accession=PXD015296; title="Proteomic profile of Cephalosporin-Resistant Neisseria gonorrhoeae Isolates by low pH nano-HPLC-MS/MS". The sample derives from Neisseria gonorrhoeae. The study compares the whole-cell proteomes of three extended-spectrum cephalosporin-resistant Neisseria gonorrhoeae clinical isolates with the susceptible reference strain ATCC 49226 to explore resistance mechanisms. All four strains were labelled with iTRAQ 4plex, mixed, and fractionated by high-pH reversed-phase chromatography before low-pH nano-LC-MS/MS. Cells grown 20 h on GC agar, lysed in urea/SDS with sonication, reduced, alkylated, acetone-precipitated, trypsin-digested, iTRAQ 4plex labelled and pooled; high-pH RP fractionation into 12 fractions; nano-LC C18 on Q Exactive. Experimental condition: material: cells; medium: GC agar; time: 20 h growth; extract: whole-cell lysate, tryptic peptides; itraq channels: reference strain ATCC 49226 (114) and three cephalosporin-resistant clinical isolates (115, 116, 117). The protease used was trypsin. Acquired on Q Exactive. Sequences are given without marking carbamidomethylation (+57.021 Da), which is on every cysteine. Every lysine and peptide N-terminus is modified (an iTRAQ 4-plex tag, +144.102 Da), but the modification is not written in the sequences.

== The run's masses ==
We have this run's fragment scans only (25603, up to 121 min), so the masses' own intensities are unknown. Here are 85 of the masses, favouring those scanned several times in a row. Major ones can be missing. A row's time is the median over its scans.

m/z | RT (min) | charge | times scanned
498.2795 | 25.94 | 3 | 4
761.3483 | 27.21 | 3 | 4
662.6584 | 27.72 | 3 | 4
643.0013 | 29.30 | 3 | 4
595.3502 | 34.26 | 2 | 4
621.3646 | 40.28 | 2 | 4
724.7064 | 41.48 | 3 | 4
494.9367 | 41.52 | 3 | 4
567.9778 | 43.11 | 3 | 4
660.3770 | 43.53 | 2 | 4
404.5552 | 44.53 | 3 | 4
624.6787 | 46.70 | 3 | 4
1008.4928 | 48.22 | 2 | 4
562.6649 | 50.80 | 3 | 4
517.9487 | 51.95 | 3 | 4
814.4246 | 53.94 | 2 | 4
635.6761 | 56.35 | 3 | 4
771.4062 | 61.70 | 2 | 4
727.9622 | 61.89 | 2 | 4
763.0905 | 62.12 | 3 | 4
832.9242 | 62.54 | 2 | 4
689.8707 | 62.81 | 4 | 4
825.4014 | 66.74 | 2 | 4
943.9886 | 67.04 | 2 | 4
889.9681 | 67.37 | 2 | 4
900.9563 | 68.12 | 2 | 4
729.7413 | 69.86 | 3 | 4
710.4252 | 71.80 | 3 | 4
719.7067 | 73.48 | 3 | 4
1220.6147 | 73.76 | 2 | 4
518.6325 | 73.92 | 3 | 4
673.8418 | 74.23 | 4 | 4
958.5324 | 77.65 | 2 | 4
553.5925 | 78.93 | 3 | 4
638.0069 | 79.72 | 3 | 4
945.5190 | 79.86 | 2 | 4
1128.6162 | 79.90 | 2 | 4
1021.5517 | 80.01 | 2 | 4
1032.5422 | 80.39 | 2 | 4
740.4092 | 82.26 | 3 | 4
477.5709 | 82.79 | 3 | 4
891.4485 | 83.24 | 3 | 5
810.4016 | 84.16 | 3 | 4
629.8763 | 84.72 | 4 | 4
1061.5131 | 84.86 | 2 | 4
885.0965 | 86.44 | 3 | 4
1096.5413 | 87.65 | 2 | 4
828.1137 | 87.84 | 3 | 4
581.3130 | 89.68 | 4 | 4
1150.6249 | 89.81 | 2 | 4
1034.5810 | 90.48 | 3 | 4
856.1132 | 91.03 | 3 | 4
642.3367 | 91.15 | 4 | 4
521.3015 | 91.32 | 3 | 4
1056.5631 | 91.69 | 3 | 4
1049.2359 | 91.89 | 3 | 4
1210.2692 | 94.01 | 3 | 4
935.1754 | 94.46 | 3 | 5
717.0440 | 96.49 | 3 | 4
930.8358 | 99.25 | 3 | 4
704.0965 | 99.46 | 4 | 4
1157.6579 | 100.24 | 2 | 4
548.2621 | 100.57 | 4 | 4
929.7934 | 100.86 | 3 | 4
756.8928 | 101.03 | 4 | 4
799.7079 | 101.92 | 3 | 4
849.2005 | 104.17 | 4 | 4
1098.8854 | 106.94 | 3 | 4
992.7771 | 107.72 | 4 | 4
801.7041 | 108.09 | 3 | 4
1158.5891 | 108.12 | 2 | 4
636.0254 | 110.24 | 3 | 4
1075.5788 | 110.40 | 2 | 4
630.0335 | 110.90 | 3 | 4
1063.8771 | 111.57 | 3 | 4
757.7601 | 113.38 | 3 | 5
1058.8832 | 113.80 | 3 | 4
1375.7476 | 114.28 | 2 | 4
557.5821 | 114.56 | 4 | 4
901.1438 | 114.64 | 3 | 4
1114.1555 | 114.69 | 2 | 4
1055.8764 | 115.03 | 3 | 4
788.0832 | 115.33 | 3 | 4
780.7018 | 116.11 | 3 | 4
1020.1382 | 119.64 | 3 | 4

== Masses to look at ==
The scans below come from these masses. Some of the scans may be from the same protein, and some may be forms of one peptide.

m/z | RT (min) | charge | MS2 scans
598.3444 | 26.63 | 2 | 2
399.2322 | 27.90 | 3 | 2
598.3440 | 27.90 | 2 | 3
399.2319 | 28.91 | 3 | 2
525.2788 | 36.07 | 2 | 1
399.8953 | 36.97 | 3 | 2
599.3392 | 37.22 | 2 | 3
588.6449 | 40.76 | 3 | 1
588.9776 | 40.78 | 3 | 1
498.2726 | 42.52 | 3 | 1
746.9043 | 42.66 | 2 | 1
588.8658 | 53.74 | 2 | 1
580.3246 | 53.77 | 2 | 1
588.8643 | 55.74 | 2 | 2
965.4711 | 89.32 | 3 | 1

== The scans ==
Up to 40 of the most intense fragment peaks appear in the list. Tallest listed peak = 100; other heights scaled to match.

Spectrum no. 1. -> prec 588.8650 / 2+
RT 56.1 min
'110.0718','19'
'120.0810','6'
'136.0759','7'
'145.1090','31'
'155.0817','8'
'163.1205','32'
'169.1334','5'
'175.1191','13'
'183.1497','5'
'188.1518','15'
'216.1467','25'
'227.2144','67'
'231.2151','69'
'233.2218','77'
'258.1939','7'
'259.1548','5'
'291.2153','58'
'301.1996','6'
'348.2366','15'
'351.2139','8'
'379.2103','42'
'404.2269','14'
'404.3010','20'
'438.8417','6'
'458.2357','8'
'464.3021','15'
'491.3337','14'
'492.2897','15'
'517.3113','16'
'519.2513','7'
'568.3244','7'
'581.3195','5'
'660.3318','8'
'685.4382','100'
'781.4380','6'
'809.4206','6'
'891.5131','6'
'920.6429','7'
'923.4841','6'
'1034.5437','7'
Sequences that fit:
#1 AYLPPSLK, 99%
Peak assignments: 136.0759 is imm Y, 145.1090 is tag ion, 188.1518 is a1, 216.1467 is b1, 291.2153 is y1, 351.2139 is a2, 379.2103 is b2, 404.3010 is y2, 464.3021 is a3, 491.3337 is y3, 492.2897 is b3, 685.4382 is y5

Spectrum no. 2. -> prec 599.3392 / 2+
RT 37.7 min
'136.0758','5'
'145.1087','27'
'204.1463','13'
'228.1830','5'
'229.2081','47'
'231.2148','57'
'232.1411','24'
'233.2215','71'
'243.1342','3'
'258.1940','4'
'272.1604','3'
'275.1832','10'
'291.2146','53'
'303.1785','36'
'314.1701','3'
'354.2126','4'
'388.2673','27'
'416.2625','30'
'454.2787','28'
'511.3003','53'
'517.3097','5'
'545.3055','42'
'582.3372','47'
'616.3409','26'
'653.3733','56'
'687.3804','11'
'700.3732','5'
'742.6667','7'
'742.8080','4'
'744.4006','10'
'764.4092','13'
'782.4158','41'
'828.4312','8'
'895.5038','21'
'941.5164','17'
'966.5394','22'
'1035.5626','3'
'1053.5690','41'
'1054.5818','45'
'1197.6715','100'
Sequences that fit:
#1 SALEAAGYK, 99%
Peak assignments: 136.0758 is imm Y, 145.1087 is tag ion, 204.1463 is a1, 232.1411 is b1, 243.1342 is internal-LE, 275.1832 is a2, 291.2146 is y1, 303.1785 is b2, 314.1701 is internal-ALE, 388.2673 is a3, 416.2625 is b3, 454.2787 is y2, 511.3003 is y3, 517.3097 is a4, 545.3055 is b4, 582.3372 is y4, 616.3409 is b5, 653.3733 is y5, 687.3804 is b6, 744.4006 is b7, 764.4092 is y6-H2O, 782.4158 is y6, 895.5038 is y7, 966.5394 is y8, 1197.6715 is precursor

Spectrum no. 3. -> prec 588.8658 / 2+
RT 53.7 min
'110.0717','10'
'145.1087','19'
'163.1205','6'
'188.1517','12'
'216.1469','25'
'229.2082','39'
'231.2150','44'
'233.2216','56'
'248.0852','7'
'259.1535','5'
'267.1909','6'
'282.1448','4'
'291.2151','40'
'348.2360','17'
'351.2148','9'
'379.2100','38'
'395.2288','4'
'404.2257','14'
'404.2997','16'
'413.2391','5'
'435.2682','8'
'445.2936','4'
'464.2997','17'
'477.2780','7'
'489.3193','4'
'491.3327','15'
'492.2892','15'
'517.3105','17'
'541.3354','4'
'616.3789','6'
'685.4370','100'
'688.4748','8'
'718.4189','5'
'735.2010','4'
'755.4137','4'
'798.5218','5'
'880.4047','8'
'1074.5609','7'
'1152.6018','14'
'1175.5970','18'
Same precursor as scan 1, but 2 min earlier. Recurring here: that scan's b1, b2, b3, y1, y2, y3 and y5.
Sequences that fit:
#1 AYLPPSLK, 99%
Peak assignments: 145.1087 is tag ion, 188.1517 is a1, 216.1469 is b1, 282.1448 is internal-PPS, 291.2151 is y1, 351.2148 is a2, 379.2100 is b2, 395.2288 is internal-LPPS, 404.2997 is y2, 464.2997 is a3, 491.3327 is y3, 492.2892 is b3, 685.4370 is y5, 798.5218 is y6

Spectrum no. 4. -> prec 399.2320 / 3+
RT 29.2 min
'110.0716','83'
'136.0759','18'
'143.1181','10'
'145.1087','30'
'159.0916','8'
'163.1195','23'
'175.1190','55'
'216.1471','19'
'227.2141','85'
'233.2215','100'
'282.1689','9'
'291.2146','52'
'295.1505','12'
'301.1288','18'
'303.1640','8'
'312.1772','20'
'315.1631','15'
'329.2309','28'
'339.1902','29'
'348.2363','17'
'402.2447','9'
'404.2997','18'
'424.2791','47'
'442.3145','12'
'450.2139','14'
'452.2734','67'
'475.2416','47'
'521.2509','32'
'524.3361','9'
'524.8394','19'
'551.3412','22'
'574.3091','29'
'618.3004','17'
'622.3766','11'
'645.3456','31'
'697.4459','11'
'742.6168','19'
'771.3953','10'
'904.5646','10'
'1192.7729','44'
Sequences that fit:
#1 HGIVAVYHR, 99%
Peak assignments: 110.0716 is imm H, 136.0759 is imm Y, 145.1087 is tag ion, 175.1190 is y1, 282.1689 is b1, 295.1505 is y2-NH3, 301.1288 is internal-YH, 312.1772 is y2, 339.1902 is b2, 424.2791 is a3, 452.2734 is b3, 475.2416 is y3, 551.3412 is b4, 574.3091 is y4, 622.3766 is b5, 645.3456 is y5

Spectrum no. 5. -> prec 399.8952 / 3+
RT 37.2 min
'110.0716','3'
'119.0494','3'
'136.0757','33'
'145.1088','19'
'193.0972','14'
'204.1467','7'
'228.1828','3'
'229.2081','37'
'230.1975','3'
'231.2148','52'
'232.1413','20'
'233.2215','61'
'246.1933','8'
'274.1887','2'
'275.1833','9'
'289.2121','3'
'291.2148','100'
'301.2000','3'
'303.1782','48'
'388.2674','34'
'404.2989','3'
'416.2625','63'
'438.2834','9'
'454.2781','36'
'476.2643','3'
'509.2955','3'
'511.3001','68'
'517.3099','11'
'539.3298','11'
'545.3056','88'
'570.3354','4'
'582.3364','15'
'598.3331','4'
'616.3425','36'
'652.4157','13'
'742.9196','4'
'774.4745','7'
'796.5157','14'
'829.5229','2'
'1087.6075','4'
Same neutral mass as scan 2, at another charge. The peaks in common include scan 2's b2, b3, b4, b5, y1, y2, y3 and y4.
Sequences that fit:
#1 SALEAAGYK, 99%
Peak assignments: 136.0757 is imm Y, 145.1088 is tag ion, 204.1467 is a1, 232.1413 is b1, 274.1887 is y1-NH3, 275.1833 is a2, 291.2148 is y1, 303.1782 is b2, 388.2674 is a3, 416.2625 is b3, 454.2781 is y2, 511.3001 is y3, 517.3099 is a4, 545.3056 is b4, 582.3364 is y4, 598.3331 is b5-H2O, 616.3425 is b5

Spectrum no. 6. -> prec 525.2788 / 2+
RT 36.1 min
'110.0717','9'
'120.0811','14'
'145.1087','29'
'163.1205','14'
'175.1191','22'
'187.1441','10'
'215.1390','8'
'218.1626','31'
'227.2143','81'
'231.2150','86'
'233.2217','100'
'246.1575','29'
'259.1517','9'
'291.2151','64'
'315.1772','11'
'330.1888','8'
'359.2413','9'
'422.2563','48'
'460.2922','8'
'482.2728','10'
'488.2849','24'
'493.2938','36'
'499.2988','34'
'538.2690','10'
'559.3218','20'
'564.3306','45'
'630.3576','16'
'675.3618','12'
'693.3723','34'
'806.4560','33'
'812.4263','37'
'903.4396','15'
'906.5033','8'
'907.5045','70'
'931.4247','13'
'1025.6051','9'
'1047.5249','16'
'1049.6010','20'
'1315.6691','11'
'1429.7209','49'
Sequences that fit: unknown

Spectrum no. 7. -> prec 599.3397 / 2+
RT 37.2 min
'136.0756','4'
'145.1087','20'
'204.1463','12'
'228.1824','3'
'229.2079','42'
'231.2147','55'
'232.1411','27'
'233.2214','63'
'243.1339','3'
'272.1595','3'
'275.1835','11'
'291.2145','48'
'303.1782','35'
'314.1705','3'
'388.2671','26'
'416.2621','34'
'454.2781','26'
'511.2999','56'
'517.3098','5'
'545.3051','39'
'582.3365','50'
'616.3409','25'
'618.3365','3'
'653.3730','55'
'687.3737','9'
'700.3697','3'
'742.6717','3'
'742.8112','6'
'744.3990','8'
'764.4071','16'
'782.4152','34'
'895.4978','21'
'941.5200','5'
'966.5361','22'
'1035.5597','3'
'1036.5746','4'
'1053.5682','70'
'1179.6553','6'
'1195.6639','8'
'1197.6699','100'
Same precursor as scan 2. Shared peaks include that scan's y1, y2, y3, y4, y5, y6, y7 and y8.
Sequences that fit:
#1 SALEAAGYK, 99%
Peak assignments: 136.0756 is imm Y, 145.1087 is tag ion, 204.1463 is a1, 232.1411 is b1, 243.1339 is internal-LE, 275.1835 is a2, 291.2145 is y1, 303.1782 is b2, 314.1705 is internal-ALE, 388.2671 is a3, 416.2621 is b3, 454.2781 is y2, 511.2999 is y3, 517.3098 is a4, 545.3051 is b4, 582.3365 is y4, 616.3409 is b5, 653.3730 is y5, 687.3737 is b6, 744.3990 is b7, 764.4071 is y6-H2O, 782.4152 is y6, 895.4978 is y7, 966.5361 is y8, 1197.6699 is precursor

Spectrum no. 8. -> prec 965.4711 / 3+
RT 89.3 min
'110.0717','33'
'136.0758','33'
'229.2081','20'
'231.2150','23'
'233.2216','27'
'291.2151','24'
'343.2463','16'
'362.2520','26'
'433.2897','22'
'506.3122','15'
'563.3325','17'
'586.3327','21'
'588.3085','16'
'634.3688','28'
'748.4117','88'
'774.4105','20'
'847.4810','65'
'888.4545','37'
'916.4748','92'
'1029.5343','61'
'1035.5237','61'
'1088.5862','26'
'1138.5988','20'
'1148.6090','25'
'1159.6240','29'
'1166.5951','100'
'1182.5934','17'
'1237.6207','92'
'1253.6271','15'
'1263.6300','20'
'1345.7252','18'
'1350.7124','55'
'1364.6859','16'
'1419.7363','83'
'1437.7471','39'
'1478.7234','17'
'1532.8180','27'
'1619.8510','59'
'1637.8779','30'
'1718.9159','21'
Sequences that fit:
#1 VVYGANVYDGAYNTDIFNSVNGIER, 99%
Peak assignments: 136.0758 is imm Y, 343.2463 is b2, 506.3122 is b3, 563.3325 is b4, 588.3085 is y5, 634.3688 is b5, 748.4117 is b6, 774.4105 is y7, 847.4810 is b7, 888.4545 is y8, 1035.5237 is y9, 1148.6090 is y10, 1182.5934 is b10, 1253.6271 is b11, 1263.6300 is y11, 1364.6859 is y12, 1478.7234 is y13
Probably mixed in: AQLESNELHALSISVAATPAEWAAK, charge 3, m/z 965.85; its peaks: 291.2151 is y1, 362.2520 is y2, 433.2897 is y3, 586.3327 is b4, 1029.5343 is b8, 1088.5862 is y9, 1159.6240 is y10, 1166.5951 is b9, 1345.7252 is y12, 1350.7124 is b11, 1437.7471 is b12

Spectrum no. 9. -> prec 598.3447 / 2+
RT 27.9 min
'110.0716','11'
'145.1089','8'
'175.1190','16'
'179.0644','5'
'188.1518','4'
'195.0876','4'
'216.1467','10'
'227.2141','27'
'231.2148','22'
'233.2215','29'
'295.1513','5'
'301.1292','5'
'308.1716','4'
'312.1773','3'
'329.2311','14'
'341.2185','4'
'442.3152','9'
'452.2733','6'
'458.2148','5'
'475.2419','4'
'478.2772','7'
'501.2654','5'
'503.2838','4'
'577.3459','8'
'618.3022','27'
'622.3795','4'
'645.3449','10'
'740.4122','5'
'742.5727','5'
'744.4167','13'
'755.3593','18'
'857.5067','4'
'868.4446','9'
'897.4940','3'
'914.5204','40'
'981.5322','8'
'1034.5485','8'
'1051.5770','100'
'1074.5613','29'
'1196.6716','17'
The same neutral mass as scan 4, in a different charge state. The peaks in common include that scan's b3, b5, y1, y2, y3 and y5.
Sequences that fit:
#1 HGIVAVYHR, 99%
Peak assignments: 110.0716 is imm H, 145.1089 is tag ion, 175.1190 is y1, 295.1513 is y2-NH3, 312.1773 is y2, 341.2185 is internal-GIVA, 452.2733 is b3, 458.2148 is y3-NH3, 475.2419 is y3, 622.3795 is b5, 645.3449 is y5, 744.4167 is y6, 857.5067 is y7, 897.4940 is y8-NH3, 914.5204 is y8

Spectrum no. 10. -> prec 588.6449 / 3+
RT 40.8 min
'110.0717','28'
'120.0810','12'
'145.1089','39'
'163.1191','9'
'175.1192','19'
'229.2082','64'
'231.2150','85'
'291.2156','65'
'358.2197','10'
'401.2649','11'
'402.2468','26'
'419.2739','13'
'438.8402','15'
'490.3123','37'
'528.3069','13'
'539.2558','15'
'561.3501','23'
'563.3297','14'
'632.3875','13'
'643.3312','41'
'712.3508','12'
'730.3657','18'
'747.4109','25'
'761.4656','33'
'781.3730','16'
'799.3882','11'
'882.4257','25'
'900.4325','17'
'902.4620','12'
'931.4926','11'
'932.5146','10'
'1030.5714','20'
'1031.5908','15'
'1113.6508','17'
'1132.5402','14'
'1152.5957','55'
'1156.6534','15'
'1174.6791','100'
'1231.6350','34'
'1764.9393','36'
Sequences that fit:
#1 HVFDSSTVDAAAQK, 99%
Peak assignments: 110.0717 is imm H, 120.0810 is imm F, 145.1089 is tag ion, 291.2156 is y1, 401.2649 is y2-H2O, 402.2468 is y2-NH3, 419.2739 is y2, 490.3123 is y3, 528.3069 is b3, 561.3501 is y4, 632.3875 is y5, 643.3312 is b4, 712.3508 is b5-H2O, 730.3657 is b5, 747.4109 is y6, 799.3882 is b6-H2O, 900.4325 is b7-H2O, 1132.5402 is b9

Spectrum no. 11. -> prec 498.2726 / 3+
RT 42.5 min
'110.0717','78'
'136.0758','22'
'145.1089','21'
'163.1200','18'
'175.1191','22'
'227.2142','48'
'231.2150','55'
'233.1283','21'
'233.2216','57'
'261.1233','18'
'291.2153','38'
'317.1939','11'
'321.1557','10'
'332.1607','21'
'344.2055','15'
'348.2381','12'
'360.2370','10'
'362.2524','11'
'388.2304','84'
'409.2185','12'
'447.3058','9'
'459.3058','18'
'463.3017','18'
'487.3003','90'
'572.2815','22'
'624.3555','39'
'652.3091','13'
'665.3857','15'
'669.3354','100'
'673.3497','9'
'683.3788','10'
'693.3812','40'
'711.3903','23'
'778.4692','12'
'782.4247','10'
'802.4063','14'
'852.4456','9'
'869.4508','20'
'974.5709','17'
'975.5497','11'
Sequences that fit:
#1 ATAVHSIPYAYR, 99%
Peak assignments: 110.0717 is imm H, 136.0758 is imm Y, 145.1089 is tag ion, 175.1191 is y1, 233.1283 is internal-PY-CO, 261.1233 is internal-PY, 317.1939 is b2, 321.1557 is y2-NH3, 332.1607 is internal-PYA, 360.2370 is a3, 388.2304 is b3, 409.2185 is y3, 459.3058 is a4, 487.3003 is b4, 572.2815 is y4, 624.3555 is b5, 652.3091 is y5-NH3, 669.3354 is y5, 693.3812 is b6-H2O, 711.3903 is b6, 782.4247 is y6, 869.4508 is y7

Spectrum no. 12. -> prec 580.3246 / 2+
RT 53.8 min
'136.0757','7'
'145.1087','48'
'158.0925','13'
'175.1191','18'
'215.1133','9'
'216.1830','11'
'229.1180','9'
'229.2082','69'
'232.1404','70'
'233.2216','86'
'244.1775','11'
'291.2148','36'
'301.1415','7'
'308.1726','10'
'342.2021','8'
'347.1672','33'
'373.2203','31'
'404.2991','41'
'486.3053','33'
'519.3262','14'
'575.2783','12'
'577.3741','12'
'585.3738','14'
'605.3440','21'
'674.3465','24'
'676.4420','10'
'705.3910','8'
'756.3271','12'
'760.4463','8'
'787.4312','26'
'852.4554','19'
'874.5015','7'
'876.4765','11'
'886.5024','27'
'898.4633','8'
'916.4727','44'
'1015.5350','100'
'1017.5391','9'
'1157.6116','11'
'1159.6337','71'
Sequences that fit:
#1 VEIVLDDGR, 99%
Peak assignments: 145.1087 is tag ion, 158.0925 is y1-NH3, 175.1191 is y1, 215.1133 is y2-NH3, 216.1830 is a1, 232.1404 is y2, 244.1775 is b1, 342.2021 is internal-EIV, 347.1672 is y3, 373.2203 is b2, 486.3053 is b3, 575.2783 is y5, 585.3738 is b4, 674.3465 is y6, 787.4312 is y7, 898.4633 is y8-H2O, 916.4727 is y8

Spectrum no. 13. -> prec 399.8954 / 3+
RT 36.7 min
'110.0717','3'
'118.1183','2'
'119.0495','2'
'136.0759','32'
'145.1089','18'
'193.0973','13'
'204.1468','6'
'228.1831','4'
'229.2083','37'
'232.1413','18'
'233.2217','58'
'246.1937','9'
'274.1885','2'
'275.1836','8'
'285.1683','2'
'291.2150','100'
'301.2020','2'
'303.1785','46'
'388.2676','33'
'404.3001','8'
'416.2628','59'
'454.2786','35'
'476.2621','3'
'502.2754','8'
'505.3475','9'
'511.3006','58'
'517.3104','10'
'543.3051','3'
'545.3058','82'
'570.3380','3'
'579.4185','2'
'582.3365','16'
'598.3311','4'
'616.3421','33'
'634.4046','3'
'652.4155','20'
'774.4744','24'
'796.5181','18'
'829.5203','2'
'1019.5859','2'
Same neutral mass as scan 7, in a different charge state and at about the same time. Recurring here: scan 7's b2, b3, b4, b5, y1, y2, y3 and y4.
Sequences that fit:
#1 SALEAAGYK, 99%
Peak assignments: 136.0759 is imm Y, 145.1089 is tag ion, 204.1468 is a1, 232.1413 is b1, 274.1885 is y1-NH3, 275.1836 is a2, 285.1683 is b2-H2O, 291.2150 is y1, 303.1785 is b2, 388.2676 is a3, 416.2628 is b3, 454.2786 is y2, 511.3006 is y3, 517.3104 is a4, 545.3058 is b4, 582.3365 is y4, 598.3311 is b5-H2O, 616.3421 is b5

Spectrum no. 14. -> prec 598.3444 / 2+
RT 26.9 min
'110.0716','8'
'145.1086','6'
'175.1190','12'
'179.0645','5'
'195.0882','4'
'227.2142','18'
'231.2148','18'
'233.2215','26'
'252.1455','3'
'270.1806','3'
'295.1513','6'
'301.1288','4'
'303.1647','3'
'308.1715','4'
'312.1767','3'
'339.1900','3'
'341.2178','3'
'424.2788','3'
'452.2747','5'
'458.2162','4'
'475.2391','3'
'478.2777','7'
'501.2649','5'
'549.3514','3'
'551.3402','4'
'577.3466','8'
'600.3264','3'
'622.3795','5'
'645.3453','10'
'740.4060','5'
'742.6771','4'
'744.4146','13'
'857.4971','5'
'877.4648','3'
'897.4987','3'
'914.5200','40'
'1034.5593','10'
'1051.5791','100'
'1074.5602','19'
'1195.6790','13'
The same neutral mass as scan 4, in a different charge state, but 2 min earlier. Recurring here: that scan's b2, b3, b4, b5, y1, y2, y3 and y5.
Sequences that fit:
#1 HGIVAVYHR, 99%
Peak assignments: 110.0716 is imm H, 145.1086 is tag ion, 175.1190 is y1, 270.1806 is internal-GIV, 295.1513 is y2-NH3, 312.1767 is y2, 339.1900 is b2, 341.2178 is internal-GIVA, 424.2788 is a3, 452.2747 is b3, 458.2162 is y3-NH3, 475.2391 is y3, 551.3402 is b4, 622.3795 is b5, 645.3453 is y5, 744.4146 is y6, 857.4971 is y7, 897.4987 is y8-NH3, 914.5200 is y8, 1195.6790 is precursor

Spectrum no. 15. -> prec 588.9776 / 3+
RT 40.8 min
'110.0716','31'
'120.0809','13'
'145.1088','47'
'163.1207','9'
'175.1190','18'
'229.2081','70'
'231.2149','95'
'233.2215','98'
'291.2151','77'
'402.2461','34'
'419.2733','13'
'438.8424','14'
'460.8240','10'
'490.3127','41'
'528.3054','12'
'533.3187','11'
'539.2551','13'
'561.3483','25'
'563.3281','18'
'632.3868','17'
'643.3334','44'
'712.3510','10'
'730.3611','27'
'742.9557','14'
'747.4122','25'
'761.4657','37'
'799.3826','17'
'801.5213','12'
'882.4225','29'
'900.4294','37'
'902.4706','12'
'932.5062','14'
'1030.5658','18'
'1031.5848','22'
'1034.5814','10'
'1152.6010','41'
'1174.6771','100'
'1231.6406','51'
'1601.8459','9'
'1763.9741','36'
Sequences that fit:
#1 HVFDSSTVDAAAQK with an M+1 precursor, 99%
Peak assignments: 110.0716 is imm H, 120.0809 is imm F, 145.1088 is tag ion, 291.2151 is y1, 402.2461 is y2-NH3, 419.2733 is y2, 490.3127 is y3, 528.3054 is b3, 561.3483 is y4, 632.3868 is y5, 643.3334 is b4, 712.3510 is b5-H2O, 730.3611 is b5, 747.4122 is y6, 799.3826 is b6-H2O, 900.4294 is b7-H2O

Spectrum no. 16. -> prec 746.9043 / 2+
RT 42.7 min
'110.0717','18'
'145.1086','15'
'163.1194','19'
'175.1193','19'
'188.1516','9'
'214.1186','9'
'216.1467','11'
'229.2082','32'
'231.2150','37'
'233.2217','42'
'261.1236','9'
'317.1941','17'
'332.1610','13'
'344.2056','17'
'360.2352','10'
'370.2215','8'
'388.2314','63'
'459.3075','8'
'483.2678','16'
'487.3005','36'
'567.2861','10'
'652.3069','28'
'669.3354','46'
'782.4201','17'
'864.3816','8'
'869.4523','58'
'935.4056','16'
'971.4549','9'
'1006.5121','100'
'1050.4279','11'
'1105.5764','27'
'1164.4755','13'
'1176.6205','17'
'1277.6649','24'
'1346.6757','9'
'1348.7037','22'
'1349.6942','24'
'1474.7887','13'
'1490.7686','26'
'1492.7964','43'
The same neutral mass as scan 11, at another charge and at about the same time. Recurring here: scan 11's b2, b3, b4, y1, y5, y6 and y7.
Sequences that fit:
#1 ATAVHSIPYAYR, 99%
Peak assignments: 110.0717 is imm H, 145.1086 is tag ion, 175.1193 is y1, 188.1516 is a1, 216.1467 is b1, 261.1236 is internal-PY, 317.1941 is b2, 332.1610 is internal-PYA, 360.2352 is a3, 370.2215 is b3-H2O, 388.2314 is b3, 459.3075 is a4, 487.3005 is b4, 652.3069 is y5-NH3, 669.3354 is y5, 782.4201 is y6, 869.4523 is y7, 1006.5121 is y8, 1105.5764 is y9, 1176.6205 is y10, 1277.6649 is y11, 1492.7964 is precursor

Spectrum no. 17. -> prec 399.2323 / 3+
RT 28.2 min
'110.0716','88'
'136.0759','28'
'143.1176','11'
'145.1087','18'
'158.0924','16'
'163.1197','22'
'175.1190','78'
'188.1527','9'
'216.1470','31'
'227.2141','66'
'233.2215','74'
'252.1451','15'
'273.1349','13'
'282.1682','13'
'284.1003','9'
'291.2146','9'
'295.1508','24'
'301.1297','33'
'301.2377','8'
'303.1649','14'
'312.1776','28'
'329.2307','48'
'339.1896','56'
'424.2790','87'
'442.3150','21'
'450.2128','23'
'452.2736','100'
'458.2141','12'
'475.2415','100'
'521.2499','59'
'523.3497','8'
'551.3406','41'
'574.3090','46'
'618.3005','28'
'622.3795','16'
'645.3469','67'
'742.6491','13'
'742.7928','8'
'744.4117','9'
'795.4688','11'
Same neutral mass as scan 9, in a different charge state and at about the same time. Recurring here: that scan's b3, b5, y1, y2, y3, y5 and y6.
Sequences that fit:
#1 HGIVAVYHR, 99%
Peak assignments: 110.0716 is imm H, 136.0759 is imm Y, 145.1087 is tag ion, 158.0924 is y1-NH3, 175.1190 is y1, 273.1349 is internal-YH-CO, 282.1682 is b1, 295.1508 is y2-NH3, 301.1297 is internal-YH, 312.1776 is y2, 339.1896 is b2, 424.2790 is a3, 452.2736 is b3, 458.2141 is y3-NH3, 475.2415 is y3, 523.3497 is a4, 551.3406 is b4, 574.3090 is y4, 622.3795 is b5, 645.3469 is y5, 744.4117 is y6

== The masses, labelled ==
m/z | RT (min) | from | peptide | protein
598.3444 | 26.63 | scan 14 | HGIVAVYHR | Spermidine synthase (A0AAX2TPW1)
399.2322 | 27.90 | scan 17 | HGIVAVYHR | Spermidine synthase (A0AAX2TPW1)
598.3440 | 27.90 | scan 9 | HGIVAVYHR | Spermidine synthase (A0AAX2TPW1)
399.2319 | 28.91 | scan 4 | HGIVAVYHR | Spermidine synthase (A0AAX2TPW1)
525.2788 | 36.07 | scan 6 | no label | -
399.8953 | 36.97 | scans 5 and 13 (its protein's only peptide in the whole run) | SALEAAGYK | NGO_1291 (or a close relative) (rests on one peptide)
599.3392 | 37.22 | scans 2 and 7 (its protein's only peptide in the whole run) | SALEAAGYK | NGO_1291 (or a close relative) (rests on one peptide)
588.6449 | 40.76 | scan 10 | HVFDSSTVDAAAQK | Spermidine synthase (A0AAX2TPW1)
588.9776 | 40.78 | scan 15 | HVFDSSTVDAAAQK with an M+1 precursor | Spermidine synthase (A0AAX2TPW1)
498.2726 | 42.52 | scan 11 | ATAVHSIPYAYR | Spermidine synthase (A0AAX2TPW1)
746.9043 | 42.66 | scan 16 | ATAVHSIPYAYR | Spermidine synthase (A0AAX2TPW1)
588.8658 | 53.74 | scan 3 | AYLPPSLK | Spermidine synthase (A0AAX2TPW1)
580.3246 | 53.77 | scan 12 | VEIVLDDGR | Spermidine synthase (A0AAX2TPW1)
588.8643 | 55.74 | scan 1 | AYLPPSLK | Spermidine synthase (A0AAX2TPW1)
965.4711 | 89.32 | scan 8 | VVYGANVYDGAYNTDIFNSVNGIER | Spermidine synthase (A0AAX2TPW1)

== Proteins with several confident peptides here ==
- Scans 1, 3, 4, 8, 9, 10, 11, 12, 14, 15, 16 and 17: 6 peptides of Spermidine synthase (E8M63_07790, A0AAX2TPW1). These scans cover residues 232-240, 245-277, 334-342, 402-413 and 448-461 of its 495 residues.